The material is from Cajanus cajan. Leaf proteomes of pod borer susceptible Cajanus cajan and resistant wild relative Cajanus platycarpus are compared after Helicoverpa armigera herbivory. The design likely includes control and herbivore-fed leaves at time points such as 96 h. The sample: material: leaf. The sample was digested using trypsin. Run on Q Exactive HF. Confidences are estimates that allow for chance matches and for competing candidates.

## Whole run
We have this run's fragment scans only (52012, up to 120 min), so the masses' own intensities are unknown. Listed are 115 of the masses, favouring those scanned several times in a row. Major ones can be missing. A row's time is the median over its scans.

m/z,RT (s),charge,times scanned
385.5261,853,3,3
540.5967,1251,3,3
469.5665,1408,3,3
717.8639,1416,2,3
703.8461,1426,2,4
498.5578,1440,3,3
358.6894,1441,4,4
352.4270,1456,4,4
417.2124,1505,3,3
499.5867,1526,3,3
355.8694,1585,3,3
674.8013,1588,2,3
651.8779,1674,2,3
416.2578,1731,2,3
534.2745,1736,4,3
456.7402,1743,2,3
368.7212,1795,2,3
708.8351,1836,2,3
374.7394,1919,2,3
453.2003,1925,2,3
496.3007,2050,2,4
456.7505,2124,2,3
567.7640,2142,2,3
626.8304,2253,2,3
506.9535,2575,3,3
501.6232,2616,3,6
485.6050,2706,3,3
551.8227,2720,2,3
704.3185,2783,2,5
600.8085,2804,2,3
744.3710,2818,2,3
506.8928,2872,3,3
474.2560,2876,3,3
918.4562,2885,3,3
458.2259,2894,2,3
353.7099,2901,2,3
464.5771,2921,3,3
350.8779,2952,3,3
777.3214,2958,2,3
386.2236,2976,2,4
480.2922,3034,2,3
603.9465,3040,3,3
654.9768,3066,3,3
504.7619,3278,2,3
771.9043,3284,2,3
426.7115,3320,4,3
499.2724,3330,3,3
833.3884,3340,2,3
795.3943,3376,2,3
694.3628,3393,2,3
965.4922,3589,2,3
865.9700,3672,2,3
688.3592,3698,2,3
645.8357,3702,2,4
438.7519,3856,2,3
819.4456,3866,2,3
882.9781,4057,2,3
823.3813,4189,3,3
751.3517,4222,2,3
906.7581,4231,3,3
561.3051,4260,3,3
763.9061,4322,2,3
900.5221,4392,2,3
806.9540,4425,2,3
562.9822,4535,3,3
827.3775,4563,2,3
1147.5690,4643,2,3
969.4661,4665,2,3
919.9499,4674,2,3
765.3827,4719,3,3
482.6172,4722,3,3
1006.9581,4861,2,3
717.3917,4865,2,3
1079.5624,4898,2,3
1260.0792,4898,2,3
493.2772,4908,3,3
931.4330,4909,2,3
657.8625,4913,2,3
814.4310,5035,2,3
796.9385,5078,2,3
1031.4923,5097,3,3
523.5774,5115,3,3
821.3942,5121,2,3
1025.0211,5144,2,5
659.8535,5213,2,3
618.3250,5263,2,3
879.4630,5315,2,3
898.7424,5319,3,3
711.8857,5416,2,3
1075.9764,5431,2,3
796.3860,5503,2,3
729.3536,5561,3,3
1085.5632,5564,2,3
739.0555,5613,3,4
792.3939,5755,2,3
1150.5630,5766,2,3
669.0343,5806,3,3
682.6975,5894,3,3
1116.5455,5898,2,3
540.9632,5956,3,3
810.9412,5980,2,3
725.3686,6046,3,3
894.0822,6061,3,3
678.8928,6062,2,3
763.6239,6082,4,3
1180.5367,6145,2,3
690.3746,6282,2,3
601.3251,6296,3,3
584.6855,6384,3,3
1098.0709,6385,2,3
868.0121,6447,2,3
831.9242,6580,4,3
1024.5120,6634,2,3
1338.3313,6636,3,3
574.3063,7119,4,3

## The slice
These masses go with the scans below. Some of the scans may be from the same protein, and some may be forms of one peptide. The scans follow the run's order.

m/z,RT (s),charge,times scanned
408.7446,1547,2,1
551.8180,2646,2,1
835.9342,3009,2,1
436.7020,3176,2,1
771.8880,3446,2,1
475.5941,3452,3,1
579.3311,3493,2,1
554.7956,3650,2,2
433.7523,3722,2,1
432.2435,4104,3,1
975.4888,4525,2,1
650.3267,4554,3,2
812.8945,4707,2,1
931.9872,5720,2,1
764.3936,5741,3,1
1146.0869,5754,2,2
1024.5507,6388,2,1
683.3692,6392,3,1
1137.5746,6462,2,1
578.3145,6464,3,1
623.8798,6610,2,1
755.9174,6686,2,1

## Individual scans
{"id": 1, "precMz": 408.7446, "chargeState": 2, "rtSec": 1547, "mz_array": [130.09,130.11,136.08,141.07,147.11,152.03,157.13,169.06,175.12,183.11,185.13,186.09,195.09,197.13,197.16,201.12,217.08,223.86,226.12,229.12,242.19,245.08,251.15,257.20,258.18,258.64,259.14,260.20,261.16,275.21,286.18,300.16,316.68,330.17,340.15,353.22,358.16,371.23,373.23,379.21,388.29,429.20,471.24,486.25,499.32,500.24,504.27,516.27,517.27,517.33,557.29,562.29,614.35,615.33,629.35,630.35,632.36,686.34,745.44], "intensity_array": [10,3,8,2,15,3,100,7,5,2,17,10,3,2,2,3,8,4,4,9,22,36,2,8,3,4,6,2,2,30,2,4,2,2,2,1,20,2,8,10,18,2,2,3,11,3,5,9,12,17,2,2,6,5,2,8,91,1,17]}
Sequence: ALDELKK
Probability correct: 99%
Source protein: Patellin-3 (KK1_022437, A0A151TP77)
Explained peaks:
130.09: y1-NH3
147.11: y1
157.13: a2
185.13: b2
201.12: int LD-CO
217.08: int DE-CO
229.12: int LD
242.19: int LK
245.08: int DE
257.20: y2-H2O
258.18: y2-NH3
275.21: y2
300.16: b3
316.68: y5++
340.15: int LDE-H2O
353.22: int ELK-H2O
358.16: int LDE
371.23: int ELK
373.23: y6++
388.29: y3
429.20: b4
471.24: int LDEL
486.25: int DELK
499.32: y4-H2O
517.33: y4
614.35: y5-H2O
615.33: y5-NH3
632.36: y5
745.44: y6

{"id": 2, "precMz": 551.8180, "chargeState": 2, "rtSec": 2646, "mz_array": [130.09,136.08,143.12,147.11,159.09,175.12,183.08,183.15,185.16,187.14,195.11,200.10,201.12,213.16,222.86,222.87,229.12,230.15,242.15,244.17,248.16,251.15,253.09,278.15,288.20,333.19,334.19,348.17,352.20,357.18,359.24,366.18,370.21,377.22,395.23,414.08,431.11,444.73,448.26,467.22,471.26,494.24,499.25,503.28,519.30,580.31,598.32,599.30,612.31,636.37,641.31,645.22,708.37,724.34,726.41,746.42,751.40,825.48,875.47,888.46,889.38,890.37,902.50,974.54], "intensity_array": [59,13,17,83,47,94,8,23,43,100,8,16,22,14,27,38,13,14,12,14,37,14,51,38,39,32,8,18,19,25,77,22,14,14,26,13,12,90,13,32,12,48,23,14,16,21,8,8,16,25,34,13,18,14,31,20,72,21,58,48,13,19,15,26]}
Sequence: KVEGGIAAVMK
Probability correct: 99%
Source protein: Uncharacterized protein (KK1_011195, A0A151TXZ9)
Explained peaks:
130.09: y1-NH3
147.11: y1
242.15: int GIA
278.15: y2
357.18: int EGGI
377.22: y3
448.26: y4
471.26: b5
519.30: y5
726.41: b8
746.42: y8
825.48: b9
875.47: y9
974.54: y10

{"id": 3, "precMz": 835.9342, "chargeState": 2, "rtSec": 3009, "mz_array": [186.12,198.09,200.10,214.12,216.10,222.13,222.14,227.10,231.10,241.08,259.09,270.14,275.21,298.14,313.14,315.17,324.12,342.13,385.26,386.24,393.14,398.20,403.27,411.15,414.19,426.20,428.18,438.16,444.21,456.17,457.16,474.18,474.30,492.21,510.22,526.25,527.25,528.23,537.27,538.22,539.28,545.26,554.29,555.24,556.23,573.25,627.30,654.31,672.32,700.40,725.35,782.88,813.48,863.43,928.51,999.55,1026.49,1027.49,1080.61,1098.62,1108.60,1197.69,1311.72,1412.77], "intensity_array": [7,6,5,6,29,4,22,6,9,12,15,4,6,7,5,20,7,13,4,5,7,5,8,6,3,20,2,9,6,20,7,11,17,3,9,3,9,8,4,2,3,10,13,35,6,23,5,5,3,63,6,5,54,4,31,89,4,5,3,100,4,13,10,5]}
Sequence: EETNVVADLPEAQKK
Probability correct: 99%
Source protein: Patellin-3 (KK1_022437, A0A151TP77)
Explained peaks:
186.12: int NV-CO
198.09: int TN-H2O
200.10: int AQ
214.12: int NV
216.10: int TN
227.10: int PE
231.10: a2
241.08: b2-H2O
259.09: b2
275.21: y2
298.14: int PEA
315.17: int TNV
342.13: b3-H2O
385.26: y3-H2O
386.24: y3-NH3
403.27: y3
426.20: int PEAQ
444.21: int ETNV
456.17: b4-H2O
457.16: b4-NH3
474.18: b4
474.30: y4
545.26: a5
554.29: int PEAQK
555.24: b5-H2O
556.23: b5-NH3
573.25: b5
654.31: b6-H2O
672.32: b6
700.40: y6
725.35: b7-H2O
813.48: y7
928.51: y8
999.55: y9
1080.61: y10-H2O
1098.62: y10
1197.69: y11
1311.72: y12
1412.77: y13

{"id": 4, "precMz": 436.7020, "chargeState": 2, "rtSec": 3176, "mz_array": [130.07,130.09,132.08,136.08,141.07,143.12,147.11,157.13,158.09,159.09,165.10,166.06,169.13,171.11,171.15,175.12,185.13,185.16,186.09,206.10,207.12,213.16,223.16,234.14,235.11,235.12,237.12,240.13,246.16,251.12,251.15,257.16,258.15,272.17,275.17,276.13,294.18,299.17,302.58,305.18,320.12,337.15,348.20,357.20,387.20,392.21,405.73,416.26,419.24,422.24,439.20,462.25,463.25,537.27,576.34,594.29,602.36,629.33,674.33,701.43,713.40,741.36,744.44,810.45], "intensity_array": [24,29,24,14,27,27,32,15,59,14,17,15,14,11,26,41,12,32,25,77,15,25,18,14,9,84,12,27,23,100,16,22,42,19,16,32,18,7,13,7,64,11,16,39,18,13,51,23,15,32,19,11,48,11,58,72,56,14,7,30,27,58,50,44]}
Sequence: FMGDFQK
Probability correct: 90%
Source protein: K(+)/H(+) antiporter 13 (KK1_005838, A0A151U1L8)
Explained peaks:
130.09: y1-NH3
147.11: y1
251.12: a2
257.16: y2-H2O
258.15: y2-NH3
275.17: y2
422.24: y3
537.27: y4
594.29: y5

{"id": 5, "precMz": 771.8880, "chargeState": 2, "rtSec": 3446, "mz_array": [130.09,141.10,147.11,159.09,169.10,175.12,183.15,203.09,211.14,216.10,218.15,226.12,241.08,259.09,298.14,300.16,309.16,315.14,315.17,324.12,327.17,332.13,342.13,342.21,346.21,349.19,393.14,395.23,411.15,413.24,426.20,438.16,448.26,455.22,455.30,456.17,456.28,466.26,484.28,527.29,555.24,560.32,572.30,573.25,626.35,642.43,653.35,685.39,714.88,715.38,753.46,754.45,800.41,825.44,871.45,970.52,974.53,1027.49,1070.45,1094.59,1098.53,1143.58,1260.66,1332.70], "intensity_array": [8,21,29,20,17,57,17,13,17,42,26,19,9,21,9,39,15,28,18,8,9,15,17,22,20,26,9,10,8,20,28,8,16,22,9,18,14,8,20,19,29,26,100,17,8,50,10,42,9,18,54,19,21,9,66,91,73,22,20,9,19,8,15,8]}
Compared with scan 3, this peptide measures about 128.09 Da lighter. Recurring here: scan 3's b2 and b5. Shifted by that mass: scan 3's y2 to 147.11 (y1 here), y4 to 346.21 (y3 here), y6 to 572.30 (y5 here), y7 to 685.39 (y6 here), y8 to 800.41 (y7 here).
Sequence: EETNVVADLPEAQK
Probability correct: 98%
Source protein: Patellin-3 (KK1_022437, A0A151TP77)
Explained peaks:
130.09: y1-NH3
147.11: y1
241.08: b2-H2O
259.09: b2
298.14: int PEA
300.16: int ADL
315.17: int TNV
342.13: b3-H2O
346.21: y3
426.20: int PEAQ
456.17: b4-H2O
555.24: b5-H2O
572.30: y5
573.25: b5
685.39: y6
800.41: y7
871.45: y8
970.52: y9
Apparently also in the isolation window: IPAGTQPNTTLVMAK, 2+, precursor 771.42. Ions: b2 211.14, y2 218.15, y3 349.19, y4 448.26, y9 974.53, b11 1094.59, y12 1260.66

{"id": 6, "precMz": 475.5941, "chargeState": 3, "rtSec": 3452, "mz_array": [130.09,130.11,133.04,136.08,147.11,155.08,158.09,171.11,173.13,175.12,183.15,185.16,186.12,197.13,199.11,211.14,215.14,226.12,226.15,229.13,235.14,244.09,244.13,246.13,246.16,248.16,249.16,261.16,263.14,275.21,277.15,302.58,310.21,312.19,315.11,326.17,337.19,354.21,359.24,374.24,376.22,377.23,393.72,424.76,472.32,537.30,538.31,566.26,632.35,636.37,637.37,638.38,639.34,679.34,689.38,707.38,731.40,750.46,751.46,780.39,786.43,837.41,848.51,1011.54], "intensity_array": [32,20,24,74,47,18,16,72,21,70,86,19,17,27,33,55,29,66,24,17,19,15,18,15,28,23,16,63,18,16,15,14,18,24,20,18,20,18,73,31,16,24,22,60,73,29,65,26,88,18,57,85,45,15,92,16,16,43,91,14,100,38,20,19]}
Sequence: DGLKPQPGC(+57.02)LLAR
Probability correct: 99%
Source protein: Uncharacterized protein (KK1_011195, A0A151TXZ9)
Explained peaks:
133.04: imm(C(cam))
158.09: y1-NH3
175.12: y1
199.11: b4-NH3++
229.13: y2-NH3
246.16: y2
315.11: int PGC(+57.02)
354.21: int KPQ
359.24: y3
393.72: y7++
472.32: y4
632.35: y5
639.34: b6
689.38: y6
786.43: y7
1011.54: y9

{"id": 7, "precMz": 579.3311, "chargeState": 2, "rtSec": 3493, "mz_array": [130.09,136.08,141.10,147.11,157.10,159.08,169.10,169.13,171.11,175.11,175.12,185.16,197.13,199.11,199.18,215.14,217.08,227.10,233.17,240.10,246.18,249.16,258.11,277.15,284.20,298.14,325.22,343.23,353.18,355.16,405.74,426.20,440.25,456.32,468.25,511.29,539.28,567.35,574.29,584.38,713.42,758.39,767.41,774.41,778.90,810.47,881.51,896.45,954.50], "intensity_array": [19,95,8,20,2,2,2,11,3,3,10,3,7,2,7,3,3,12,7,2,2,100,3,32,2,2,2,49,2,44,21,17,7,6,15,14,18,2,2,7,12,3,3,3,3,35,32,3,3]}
Sequence: YIAPEQIPVK
Probability correct: 99%
Source protein: a variant or close relative of Patellin-3 (KK1_022437, A0A151TP77)
Explained peaks:
130.09: y1-NH3
136.08: imm(Y)
141.10: int AP-CO
147.11: y1
169.10: int AP
169.13: int PV-CO
197.13: int PV
199.11: int PE-CO
227.10: int PE
240.10: int EQ-H2O
246.18: y2
249.16: a2
258.11: int EQ
277.15: b2
298.14: int APE
325.22: y3-H2O
343.23: y3
355.16: int PEQ
405.74: y7++
426.20: int APEQ
456.32: y4
468.25: int PEQI
567.35: y5-NH3
584.38: y5
713.42: y6
810.47: y7
881.51: y8

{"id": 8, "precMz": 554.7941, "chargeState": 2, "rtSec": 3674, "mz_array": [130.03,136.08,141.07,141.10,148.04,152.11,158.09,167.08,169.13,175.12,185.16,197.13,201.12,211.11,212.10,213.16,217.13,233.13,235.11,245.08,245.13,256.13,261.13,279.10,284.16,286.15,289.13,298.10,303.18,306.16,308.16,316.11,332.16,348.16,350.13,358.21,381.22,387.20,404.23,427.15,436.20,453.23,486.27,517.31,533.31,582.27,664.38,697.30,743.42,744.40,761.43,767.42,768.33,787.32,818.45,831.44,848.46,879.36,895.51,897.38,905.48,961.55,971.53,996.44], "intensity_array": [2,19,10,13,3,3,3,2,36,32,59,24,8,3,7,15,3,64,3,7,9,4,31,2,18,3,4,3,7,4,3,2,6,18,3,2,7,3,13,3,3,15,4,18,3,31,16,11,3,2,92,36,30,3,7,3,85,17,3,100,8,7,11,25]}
Sequence: M(+15.99)ISPFLTQR
Probability correct: 99%
Source protein: Patellin-3 (KK1_022437, A0A151TP77)
Explained peaks:
158.09: y1-NH3
175.12: y1
197.13: b2-CH4SO
201.12: int IS
217.13: int PF-CO
233.13: a2
245.13: int PF
261.13: b2
284.16: b3-CH4SO
286.15: y2-NH3
303.18: y2
332.16: int SPF
348.16: b3
358.21: int PFL
381.22: y6++
387.20: y3-NH3
404.23: y3
517.31: y4
664.38: y5
743.42: y6-H2O
744.40: y6-NH3
761.43: y6
831.44: y7-NH3
848.46: y7
961.55: y8
Apparently also in the isolation window: IVEADEFMR, 2+, precursor 555.27. Ions: b2 213.16, y2 306.16, y3 453.23, y4 582.27, y5 697.30, y6 768.33, y7 897.38, y8 996.44

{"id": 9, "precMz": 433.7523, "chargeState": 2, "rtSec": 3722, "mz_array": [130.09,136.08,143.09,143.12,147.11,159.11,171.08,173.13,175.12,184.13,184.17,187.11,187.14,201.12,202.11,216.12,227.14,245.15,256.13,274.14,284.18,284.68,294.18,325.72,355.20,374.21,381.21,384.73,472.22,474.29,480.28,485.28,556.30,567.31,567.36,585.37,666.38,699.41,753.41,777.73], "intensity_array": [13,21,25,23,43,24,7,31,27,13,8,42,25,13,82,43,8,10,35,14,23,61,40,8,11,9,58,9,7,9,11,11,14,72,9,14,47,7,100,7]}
Sequence: ISVSVSFK
Probability correct: 99%
Source protein: Patellin-3 (KK1_022437, A0A151TP77)
Explained peaks:
130.09: y1-NH3
147.11: y1
159.11: int SV-CO
173.13: a2
187.11: int SV
201.12: b2
256.13: int SVS-H2O
274.14: int SVS
294.18: y2
381.21: y3
480.28: y4
567.31: y5
666.38: y6
753.41: y7

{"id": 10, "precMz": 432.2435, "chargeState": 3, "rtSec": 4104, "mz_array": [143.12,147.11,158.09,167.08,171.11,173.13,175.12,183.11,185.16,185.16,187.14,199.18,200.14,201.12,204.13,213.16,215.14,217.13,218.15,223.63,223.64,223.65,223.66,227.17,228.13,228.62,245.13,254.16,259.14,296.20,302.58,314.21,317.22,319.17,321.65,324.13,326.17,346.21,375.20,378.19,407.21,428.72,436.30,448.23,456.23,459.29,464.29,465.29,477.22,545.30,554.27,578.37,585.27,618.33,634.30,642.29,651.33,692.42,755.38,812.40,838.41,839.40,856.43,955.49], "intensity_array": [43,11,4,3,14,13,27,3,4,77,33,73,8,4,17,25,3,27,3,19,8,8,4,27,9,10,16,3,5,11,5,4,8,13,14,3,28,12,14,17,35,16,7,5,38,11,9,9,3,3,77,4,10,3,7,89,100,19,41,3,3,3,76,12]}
Sequence: no confident match
Some peaks fit a peptide that may have been co-isolated: LLLVTLGEHGSR, 3+, precursor 432.25. Ions: y1 175.12, b2 227.17, y3 319.17, y4 456.23, y5 585.27, y6 642.29, y7 755.38, y8 856.43, y9 955.49

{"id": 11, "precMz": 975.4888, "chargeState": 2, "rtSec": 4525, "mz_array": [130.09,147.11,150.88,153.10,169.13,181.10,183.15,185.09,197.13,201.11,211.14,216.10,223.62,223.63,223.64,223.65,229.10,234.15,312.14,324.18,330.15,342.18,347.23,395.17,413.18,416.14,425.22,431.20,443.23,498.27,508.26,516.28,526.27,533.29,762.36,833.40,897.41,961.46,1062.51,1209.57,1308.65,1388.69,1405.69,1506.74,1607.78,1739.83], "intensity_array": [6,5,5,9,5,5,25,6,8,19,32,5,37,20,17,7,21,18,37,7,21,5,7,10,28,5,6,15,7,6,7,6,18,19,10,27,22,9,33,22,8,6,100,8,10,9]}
Sequence: IPMTTPVFTQANDADLSK at M+1
Probability correct: 99%
Source protein: Uncharacterized protein (KK1_011195, A0A151TXZ9)
Explained peaks:
130.09: y1-NH3
147.11: y1
169.13: int PV-CO
183.15: a2
197.13: int PV
201.11: int PM-CO
211.14: b2
229.10: int PM
234.15: y2
312.14: int PMT-H2O
324.18: b3-H2O
330.15: int PMT
342.18: b3
347.23: y3
416.14: int NDAD
425.22: b4-H2O
431.20: int PMTT
443.23: b4
526.27: b5-H2O
533.29: y5
762.36: y7
833.40: y8
961.46: y9
1062.51: y10
1209.57: y11
1308.65: y12
1405.69: y13
1506.74: y14
1607.78: y15

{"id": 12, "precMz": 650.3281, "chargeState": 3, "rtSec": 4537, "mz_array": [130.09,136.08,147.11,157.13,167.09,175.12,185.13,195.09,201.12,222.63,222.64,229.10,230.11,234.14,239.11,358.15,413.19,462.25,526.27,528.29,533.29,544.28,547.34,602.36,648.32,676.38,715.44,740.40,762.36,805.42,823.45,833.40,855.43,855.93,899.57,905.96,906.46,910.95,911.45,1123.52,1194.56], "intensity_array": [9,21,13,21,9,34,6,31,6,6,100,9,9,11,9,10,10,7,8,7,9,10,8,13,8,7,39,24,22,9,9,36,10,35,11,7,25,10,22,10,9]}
Sequence: IPMTTPVFTQANDADLSK
Probability correct: 99%
Source protein: Uncharacterized protein (KK1_011195, A0A151TXZ9)
Explained peaks:
130.09: y1-NH3
147.11: y1
234.14: y2
462.25: y4
526.27: b5-H2O
533.29: y5
544.28: b5
648.32: y6
740.40: b7
762.36: y7
833.40: y8
Apparently also in the isolation window: GHYLNATAGTC(+57.02)EEMIKR, 3+, precursor 650.98. Ions: y1 175.12, b2 195.09, b3 358.15, y4 547.34, y5 676.38, y6 805.42, y9 1123.52, y10 1194.56

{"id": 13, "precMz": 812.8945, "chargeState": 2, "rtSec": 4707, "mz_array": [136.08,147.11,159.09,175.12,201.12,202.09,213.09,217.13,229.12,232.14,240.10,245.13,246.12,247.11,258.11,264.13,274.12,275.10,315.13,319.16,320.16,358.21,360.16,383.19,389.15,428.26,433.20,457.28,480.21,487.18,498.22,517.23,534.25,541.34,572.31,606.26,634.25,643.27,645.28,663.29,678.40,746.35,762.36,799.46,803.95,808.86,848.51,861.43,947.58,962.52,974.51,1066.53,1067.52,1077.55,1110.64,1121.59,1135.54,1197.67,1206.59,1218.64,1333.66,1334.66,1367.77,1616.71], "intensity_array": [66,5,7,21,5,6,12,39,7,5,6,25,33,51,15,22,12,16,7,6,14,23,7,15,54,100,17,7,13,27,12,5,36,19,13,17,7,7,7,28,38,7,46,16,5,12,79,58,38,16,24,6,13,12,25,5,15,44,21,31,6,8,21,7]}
Sequence: QYDPFIVVETNGDK
Probability correct: 99%
Source protein: Uncharacterized protein (KK1_011195, A0A151TXZ9)
Explained peaks:
136.08: imm(Y)
147.11: y1
264.13: a2
274.12: b2-H2O
275.10: b2-NH3
319.16: y3
358.21: int PFI
360.16: int DPF
389.15: b3-H2O
433.20: y4
457.28: int PFIV
487.18: b4-NH3
517.23: y5-NH3
534.25: y5
634.25: b5-NH3
645.28: y6-H2O
663.29: y6
746.35: b6-H2O
762.36: y7
861.43: y8
974.51: y9
1121.59: y10
1218.64: y11
1333.66: y12
1334.66: y12 M+1
Apparently also in the isolation window: QEGLSYVGIHIPVGR, 2+, precursor 812.94. Ions: y1 175.12, y2 232.14, b2 258.11, b3 315.13, y4 428.26, y5 541.34, y6 678.40, y8 848.51, y9 947.58, y10 1110.64, y11 1197.67, y13 1367.77

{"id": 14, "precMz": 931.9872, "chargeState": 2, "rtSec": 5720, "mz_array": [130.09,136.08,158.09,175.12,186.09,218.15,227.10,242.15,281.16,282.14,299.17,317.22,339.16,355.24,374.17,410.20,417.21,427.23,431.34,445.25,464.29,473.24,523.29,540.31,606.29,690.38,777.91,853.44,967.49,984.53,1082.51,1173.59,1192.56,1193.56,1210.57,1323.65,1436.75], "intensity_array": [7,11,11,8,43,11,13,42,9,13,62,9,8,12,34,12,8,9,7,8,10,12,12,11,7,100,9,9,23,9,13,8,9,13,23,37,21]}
Sequence: NALQLLQDNYPEFVAK
Probability correct: 99%
Source protein: a variant or close relative of Patellin-3 (KK1_022437, A0A151TP77)
Explained peaks:
130.09: y1-NH3
136.08: imm(Y)
158.09: a2
186.09: b2
218.15: y2
227.10: int PE
242.15: int LQ
281.16: b3-H2O
282.14: b3-NH3
299.17: b3
317.22: y3
355.24: int LQL
374.17: int PEF
410.20: b4-NH3
427.23: b4
464.29: y4
473.24: int PEFV
523.29: b5-NH3
540.31: b5
690.38: y6
853.44: y7
967.49: y8
1082.51: y9
1173.59: b10
1192.56: y10-H2O
1193.56: y10-NH3
1210.57: y10
1323.65: y11
1436.75: y12

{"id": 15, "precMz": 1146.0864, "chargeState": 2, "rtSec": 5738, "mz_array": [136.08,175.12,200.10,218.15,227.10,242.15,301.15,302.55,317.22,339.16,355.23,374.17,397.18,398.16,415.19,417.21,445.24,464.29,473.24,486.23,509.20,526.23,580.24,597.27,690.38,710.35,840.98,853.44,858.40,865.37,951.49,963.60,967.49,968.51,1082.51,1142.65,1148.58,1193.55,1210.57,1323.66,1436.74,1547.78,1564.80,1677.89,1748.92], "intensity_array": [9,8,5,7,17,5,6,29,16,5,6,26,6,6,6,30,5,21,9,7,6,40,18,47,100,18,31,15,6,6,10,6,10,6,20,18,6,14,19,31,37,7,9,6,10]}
Sequence: QATNQALQLLQDNYPEFVAK
Probability correct: 99%
Source protein: Patellin-3 (KK1_022437, A0A151TP77)
Explained peaks:
136.08: imm(Y)
200.10: b2
218.15: y2
227.10: int PE
242.15: int LQ
301.15: b3
317.22: y3
355.23: int LQL
374.17: int PEF
397.18: b4-H2O
398.16: b4-NH3
415.19: b4
464.29: y4
473.24: int PEFV
526.23: b5-NH3
597.27: b6-NH3
690.38: y6
710.35: b7-NH3
853.44: y7
951.49: b9-NH3
967.49: y8
968.51: b9
1082.51: y9
1193.55: y10-NH3
1210.57: y10
1323.66: y11
1436.74: y12
1547.78: y13-NH3
1564.80: y13
1677.89: y14
1748.92: y15

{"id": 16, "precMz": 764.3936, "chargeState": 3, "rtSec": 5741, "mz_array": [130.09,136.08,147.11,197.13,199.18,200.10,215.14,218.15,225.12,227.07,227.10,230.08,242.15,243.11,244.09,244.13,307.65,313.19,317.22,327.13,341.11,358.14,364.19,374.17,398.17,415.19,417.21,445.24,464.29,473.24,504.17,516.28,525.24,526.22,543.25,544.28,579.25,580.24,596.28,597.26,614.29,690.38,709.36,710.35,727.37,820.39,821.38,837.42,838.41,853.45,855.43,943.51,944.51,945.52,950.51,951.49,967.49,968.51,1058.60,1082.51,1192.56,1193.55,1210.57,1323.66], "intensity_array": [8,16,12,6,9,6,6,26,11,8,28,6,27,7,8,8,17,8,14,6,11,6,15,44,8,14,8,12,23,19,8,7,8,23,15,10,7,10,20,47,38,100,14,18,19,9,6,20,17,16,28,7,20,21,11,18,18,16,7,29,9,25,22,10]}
The same neutral mass as scan 15, at another charge and at about the same time. The peaks in common include scan 15's y3, y4, y6, y7, y8, y9, y10 and y11.
Sequence: QATNQALQLLQDNYPEFVAK
Probability correct: 99%
Source protein: Patellin-3 (KK1_022437, A0A151TP77)
Explained peaks:
130.09: y1-NH3
136.08: imm(Y)
147.11: y1
200.10: b2
218.15: y2
227.10: int PE
230.08: int DN
242.15: int LQ
243.11: int NQ
244.09: int QD
313.19: int QAL
317.22: y3
358.14: int QDN
374.17: int PEF
398.17: b4-NH3
415.19: b4
464.29: y4
473.24: int PEFV
525.24: b5-H2O
526.22: b5-NH3
543.25: b5
544.28: int PEFVA
596.28: b6-H2O
597.26: b6-NH3
614.29: b6
690.38: y6
709.36: b7-H2O
710.35: b7-NH3
727.37: b7
837.42: b8-H2O
838.41: b8-NH3
853.45: y7
855.43: b8
950.51: b9-H2O
951.49: b9-NH3
967.49: y8
968.51: b9
1082.51: y9
1192.56: y10-H2O
1193.55: y10-NH3
1210.57: y10
1323.66: y11

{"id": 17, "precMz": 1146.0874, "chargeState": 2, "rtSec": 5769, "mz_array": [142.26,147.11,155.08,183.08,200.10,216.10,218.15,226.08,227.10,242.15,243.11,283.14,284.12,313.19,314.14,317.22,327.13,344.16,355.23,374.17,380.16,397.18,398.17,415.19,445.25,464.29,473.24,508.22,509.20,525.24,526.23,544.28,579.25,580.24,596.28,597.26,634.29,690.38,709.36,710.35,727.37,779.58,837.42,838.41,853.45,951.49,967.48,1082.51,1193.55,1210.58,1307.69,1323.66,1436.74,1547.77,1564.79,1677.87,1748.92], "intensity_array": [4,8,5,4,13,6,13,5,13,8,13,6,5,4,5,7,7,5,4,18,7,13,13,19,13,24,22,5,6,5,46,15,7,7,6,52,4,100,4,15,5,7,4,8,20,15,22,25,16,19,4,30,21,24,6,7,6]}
Same neutral mass as scan 16, at another charge and at about the same time. The peaks in common include scan 16's y3, y4, y6, y7, y8, y9, y10 and y11.
Sequence: QATNQALQLLQDNYPEFVAK
Probability correct: 99%
Source protein: Patellin-3 (KK1_022437, A0A151TP77)
Explained peaks:
147.11: y1
183.08: b2-NH3
200.10: b2
216.10: int TN
218.15: y2
227.10: int PE
242.15: int LQ
243.11: int NQ
283.14: b3-H2O
284.12: b3-NH3
313.19: int QAL
314.14: int NQA
317.22: y3
344.16: int TNQ
355.23: int LQL
374.17: int PEF
397.18: b4-H2O
398.17: b4-NH3
415.19: b4
464.29: y4
473.24: int PEFV
525.24: b5-H2O
526.23: b5-NH3
544.28: int PEFVA
596.28: b6-H2O
597.26: b6-NH3
690.38: y6
709.36: b7-H2O
710.35: b7-NH3
727.37: b7
837.42: b8-H2O
838.41: b8-NH3
853.45: y7
951.49: b9-NH3
967.48: y8
1082.51: y9
1193.55: y10-NH3
1210.58: y10
1323.66: y11
1436.74: y12
1547.77: y13-NH3
1564.79: y13
1677.87: y14
1748.92: y15

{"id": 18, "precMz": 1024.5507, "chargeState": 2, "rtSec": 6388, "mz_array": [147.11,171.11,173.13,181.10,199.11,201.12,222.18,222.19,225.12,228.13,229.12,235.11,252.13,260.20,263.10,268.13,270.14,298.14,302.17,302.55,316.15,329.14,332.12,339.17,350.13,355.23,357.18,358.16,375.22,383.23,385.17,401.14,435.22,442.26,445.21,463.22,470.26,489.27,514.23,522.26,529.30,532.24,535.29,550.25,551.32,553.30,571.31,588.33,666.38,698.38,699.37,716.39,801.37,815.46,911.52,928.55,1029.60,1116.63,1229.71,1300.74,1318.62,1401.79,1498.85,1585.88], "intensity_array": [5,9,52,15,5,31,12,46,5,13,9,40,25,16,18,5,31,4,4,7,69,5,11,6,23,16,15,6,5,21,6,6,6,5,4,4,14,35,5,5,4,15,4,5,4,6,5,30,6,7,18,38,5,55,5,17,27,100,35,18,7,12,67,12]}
Sequence: SLDFSPTAISTIVQVNDLK
Probability correct: 99%
Source protein: Patellin-3 (KK1_022437, A0A151TP77)
Explained peaks:
147.11: y1
171.11: int PT-CO
173.13: a2
181.10: int PT-H2O
199.11: int PT
201.12: b2
228.13: int VQ
229.12: int LD
235.11: int FS
252.13: int PTA-H2O
260.20: y2
263.10: int DF
270.14: int PTA
298.14: b3-H2O
302.17: int IST
316.15: b3
329.14: int VND
332.12: int DFS-H2O
350.13: int DFS
357.18: int SPTA
375.22: y3
383.23: int PTAI
435.22: a4
442.26: int TIVQ
445.21: b4-H2O
463.22: b4
470.26: int PTAIS
489.27: y4
522.26: a5
532.24: b5-H2O
550.25: b5
571.31: y5-NH3
588.33: y5
698.38: y6-H2O
699.37: y6-NH3
716.39: y6
801.37: b8-H2O
815.46: y7
911.52: y8-NH3
928.55: y8
1029.60: y9
1116.63: y10
1229.71: y11
1300.74: y12
1401.79: y13
1498.85: y14
1585.88: y15

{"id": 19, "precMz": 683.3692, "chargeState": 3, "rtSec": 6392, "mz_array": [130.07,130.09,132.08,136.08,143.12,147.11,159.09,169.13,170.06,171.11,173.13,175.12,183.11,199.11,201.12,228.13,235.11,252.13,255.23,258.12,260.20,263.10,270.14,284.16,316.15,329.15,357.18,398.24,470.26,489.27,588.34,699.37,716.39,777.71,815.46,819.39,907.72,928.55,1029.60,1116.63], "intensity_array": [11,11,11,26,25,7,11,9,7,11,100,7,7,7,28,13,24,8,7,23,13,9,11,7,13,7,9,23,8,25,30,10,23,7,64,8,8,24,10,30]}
The same neutral mass as scan 18, in a different charge state and at about the same time. The peaks in common include scan 18's y2, y4, y5, y6, y7, y8, y9 and y10.
Sequence: SLDFSPTAISTIVQVNDLK
Probability correct: 99%
Source protein: Patellin-3 (KK1_022437, A0A151TP77)
Explained peaks:
130.09: y1-NH3
147.11: y1
171.11: int PT-CO
173.13: a2
183.11: b2-H2O
199.11: int PT
201.12: b2
228.13: int VQ
235.11: int FS
252.13: int PTA-H2O
260.20: y2
263.10: int DF
270.14: int PTA
316.15: b3
329.15: int VND
357.18: int SPTA
470.26: int PTAIS
489.27: y4
588.34: y5
699.37: y6-NH3
716.39: y6
815.46: y7
819.39: b8
928.55: y8
1029.60: y9
1116.63: y10

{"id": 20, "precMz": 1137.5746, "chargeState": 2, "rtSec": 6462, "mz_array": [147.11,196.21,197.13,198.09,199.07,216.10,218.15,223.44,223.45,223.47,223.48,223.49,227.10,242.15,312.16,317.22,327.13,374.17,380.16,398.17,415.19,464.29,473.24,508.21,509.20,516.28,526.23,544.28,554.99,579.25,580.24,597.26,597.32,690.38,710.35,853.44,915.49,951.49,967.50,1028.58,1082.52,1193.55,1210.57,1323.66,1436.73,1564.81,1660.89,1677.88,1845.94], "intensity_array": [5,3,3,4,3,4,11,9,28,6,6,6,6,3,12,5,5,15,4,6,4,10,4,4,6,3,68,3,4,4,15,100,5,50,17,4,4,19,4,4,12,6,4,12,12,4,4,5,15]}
Compared with scan 15, the neutral mass is about 17.02 Da lighter. Recurring here: that scan's y7, y8, y9, y10, y11, y12, y13 and y14. Shifted by that mass: scan 15's b4 to 398.17, b9 to 951.49.
Sequence: (-17.03)-QATNQALQLLQDNYPEFVAK
Probability correct: 99%
Source protein: Patellin-3 (KK1_022437, A0A151TP77)
Explained peaks:
147.11: y1
198.09: int TN-H2O
216.10: int TN
218.15: y2
227.10: int PE
242.15: int LQ
317.22: y3
374.17: int PEF
380.16: b4-H2O
398.17: b4
415.19: int ATNQ
464.29: y4
473.24: int PEFV
508.21: b5-H2O
509.20: b5-NH3
526.23: b5
544.28: int PEFVA
579.25: b6-H2O
580.24: b6-NH3
597.26: b6
690.38: y6
710.35: b7
853.44: y7
951.49: b9
967.50: y8
1082.52: y9
1193.55: y10-NH3
1210.57: y10
1323.66: y11
1436.73: y12
1564.81: y13
1677.88: y14

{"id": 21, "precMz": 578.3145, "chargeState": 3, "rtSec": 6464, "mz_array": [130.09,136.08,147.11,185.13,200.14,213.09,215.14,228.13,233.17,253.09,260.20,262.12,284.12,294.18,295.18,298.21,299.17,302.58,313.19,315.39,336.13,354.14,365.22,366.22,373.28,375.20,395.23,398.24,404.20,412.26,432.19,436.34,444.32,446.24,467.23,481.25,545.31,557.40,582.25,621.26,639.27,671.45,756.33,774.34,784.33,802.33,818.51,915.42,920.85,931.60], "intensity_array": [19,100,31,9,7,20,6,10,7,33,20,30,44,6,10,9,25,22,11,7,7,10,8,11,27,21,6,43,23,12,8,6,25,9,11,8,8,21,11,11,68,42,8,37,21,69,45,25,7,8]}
Sequence: HDTLDGYLFNIALLK
Probability correct: 99%
Source protein: Uncharacterized protein (KK1_011195, A0A151TXZ9)
Explained peaks:
130.09: y1-NH3
136.08: imm(Y)
147.11: y1
185.13: int IA
200.14: int NI-CO
215.14: int TL
228.13: int NI
253.09: b2
260.20: y2
262.12: int FN
298.21: int IAL
299.17: int NIA
336.13: b3-H2O
354.14: b3
373.28: y3
375.20: int LFN
412.26: int NIAL
444.32: y4
446.24: int FNIA
467.23: b4
481.25: int GYLF
557.40: y5
582.25: b5
621.26: b6-H2O
639.27: b6
671.45: y6
774.34: a7
784.33: b7-H2O
802.33: b7
818.51: y7
915.42: b8
931.60: y8

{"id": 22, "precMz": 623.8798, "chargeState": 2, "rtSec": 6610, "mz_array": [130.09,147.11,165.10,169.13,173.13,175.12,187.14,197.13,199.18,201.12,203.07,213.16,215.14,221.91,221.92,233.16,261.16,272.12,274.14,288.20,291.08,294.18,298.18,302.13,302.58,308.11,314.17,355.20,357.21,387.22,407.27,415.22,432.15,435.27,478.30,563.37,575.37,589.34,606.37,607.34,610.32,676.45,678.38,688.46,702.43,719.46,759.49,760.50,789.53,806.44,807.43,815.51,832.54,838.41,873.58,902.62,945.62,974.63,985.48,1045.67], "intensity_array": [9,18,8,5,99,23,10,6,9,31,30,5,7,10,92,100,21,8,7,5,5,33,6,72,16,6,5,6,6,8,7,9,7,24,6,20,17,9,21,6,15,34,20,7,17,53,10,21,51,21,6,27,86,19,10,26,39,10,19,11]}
Sequence: SDVILLK(+43.01)FLR
Probability correct: 90%
Source protein: Patellin-3 (KK1_022437, A0A151TP77)
Explained peaks:
175.12: y1
203.07: b2
274.14: a3
288.20: y2
302.13: b3
387.22: a4
415.22: b4
435.27: y3
589.34: y4-NH3
606.37: y4
702.43: y5-NH3
719.46: y5
815.51: y6-NH3
832.54: y6
945.62: y7

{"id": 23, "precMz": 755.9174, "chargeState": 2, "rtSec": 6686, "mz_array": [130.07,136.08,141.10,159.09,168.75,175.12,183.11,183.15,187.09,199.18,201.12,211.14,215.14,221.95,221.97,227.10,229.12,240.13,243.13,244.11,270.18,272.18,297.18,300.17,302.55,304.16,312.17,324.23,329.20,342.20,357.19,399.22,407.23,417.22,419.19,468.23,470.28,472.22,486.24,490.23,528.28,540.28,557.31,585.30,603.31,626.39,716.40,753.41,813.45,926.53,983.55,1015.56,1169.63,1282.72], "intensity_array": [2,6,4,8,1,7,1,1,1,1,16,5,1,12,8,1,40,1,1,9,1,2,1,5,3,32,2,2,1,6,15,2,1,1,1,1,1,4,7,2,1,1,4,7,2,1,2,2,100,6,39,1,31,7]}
Sequence: VEIWGIPLLADER
Probability correct: 99%
Source protein: Patellin-3 (KK1_022437, A0A151TP77)
Explained peaks:
159.09: imm(W)
175.12: y1
183.15: int IP-CO
201.12: a2
211.14: int IP
215.14: int EI-CO
229.12: b2
243.13: int EI
244.11: int WG
272.18: int IW-CO
300.17: int IW
304.16: y2
324.23: int IPL
342.20: b3
357.19: int IWG
407.23: y7++
419.19: y3
470.28: int IWGI
472.22: y4-H2O
486.24: int EIWG
490.23: y4
528.28: b4
557.31: a5
585.30: b5
603.31: y5
716.40: y6
813.45: y7
926.53: y8
983.55: y9
1169.63: y10
1282.72: y11

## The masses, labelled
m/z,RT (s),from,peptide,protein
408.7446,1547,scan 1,ALDELKK,Patellin-3 (A0A151TP77)
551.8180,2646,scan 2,KVEGGIAAVMK,Uncharacterized protein (A0A151TXZ9)
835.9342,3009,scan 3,EETNVVADLPEAQKK,Patellin-3 (A0A151TP77)
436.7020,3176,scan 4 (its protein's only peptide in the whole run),FMGDFQK,K(+)/H(+) antiporter 13 (A0A151U1L8) (rests on one peptide)
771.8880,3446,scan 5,EETNVVADLPEAQK,Patellin-3 (A0A151TP77)
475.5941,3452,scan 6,DGLKPQPGC(+57.02)LLAR,Uncharacterized protein (A0A151TXZ9)
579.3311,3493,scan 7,YIAPEQIPVK,a variant or close relative of Patellin-3 (A0A151TP77)
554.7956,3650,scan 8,M(+15.99)ISPFLTQR,Patellin-3 (A0A151TP77)
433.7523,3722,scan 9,ISVSVSFK,Patellin-3 (A0A151TP77)
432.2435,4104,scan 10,not assigned,-
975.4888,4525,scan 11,IPMTTPVFTQANDADLSK at M+1,Uncharacterized protein (A0A151TXZ9)
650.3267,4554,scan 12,IPMTTPVFTQANDADLSK,Uncharacterized protein (A0A151TXZ9)
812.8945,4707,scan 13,QYDPFIVVETNGDK,Uncharacterized protein (A0A151TXZ9)
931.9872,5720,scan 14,NALQLLQDNYPEFVAK,a variant or close relative of Patellin-3 (A0A151TP77)
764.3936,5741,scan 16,QATNQALQLLQDNYPEFVAK,Patellin-3 (A0A151TP77)
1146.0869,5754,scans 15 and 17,QATNQALQLLQDNYPEFVAK,Patellin-3 (A0A151TP77)
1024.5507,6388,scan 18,SLDFSPTAISTIVQVNDLK,Patellin-3 (A0A151TP77)
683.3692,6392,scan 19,SLDFSPTAISTIVQVNDLK,Patellin-3 (A0A151TP77)
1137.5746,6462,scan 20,(-17.03)-QATNQALQLLQDNYPEFVAK,Patellin-3 (A0A151TP77)
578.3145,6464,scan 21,HDTLDGYLFNIALLK,Uncharacterized protein (A0A151TXZ9)
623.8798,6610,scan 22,SDVILLK(+43.01)FLR,Patellin-3 (A0A151TP77)
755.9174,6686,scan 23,VEIWGIPLLADER,Patellin-3 (A0A151TP77)

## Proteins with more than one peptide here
- Scans 1, 3, 5, 7, 8, 9, 14, 15, 16, 17, 18, 19, 20, 22 and 23: 11 peptides of Patellin-3 (KK1_022437, A0A151TP77) or of its close relatives.
- Scans 2, 6, 11, 12, 13 and 21: 5 peptides of Uncharacterized protein (KK1_011195, A0A151TXZ9). These scans cover residues 98-112, 222-235, 259-276, 304-314 and 338-350 of its 376 residues.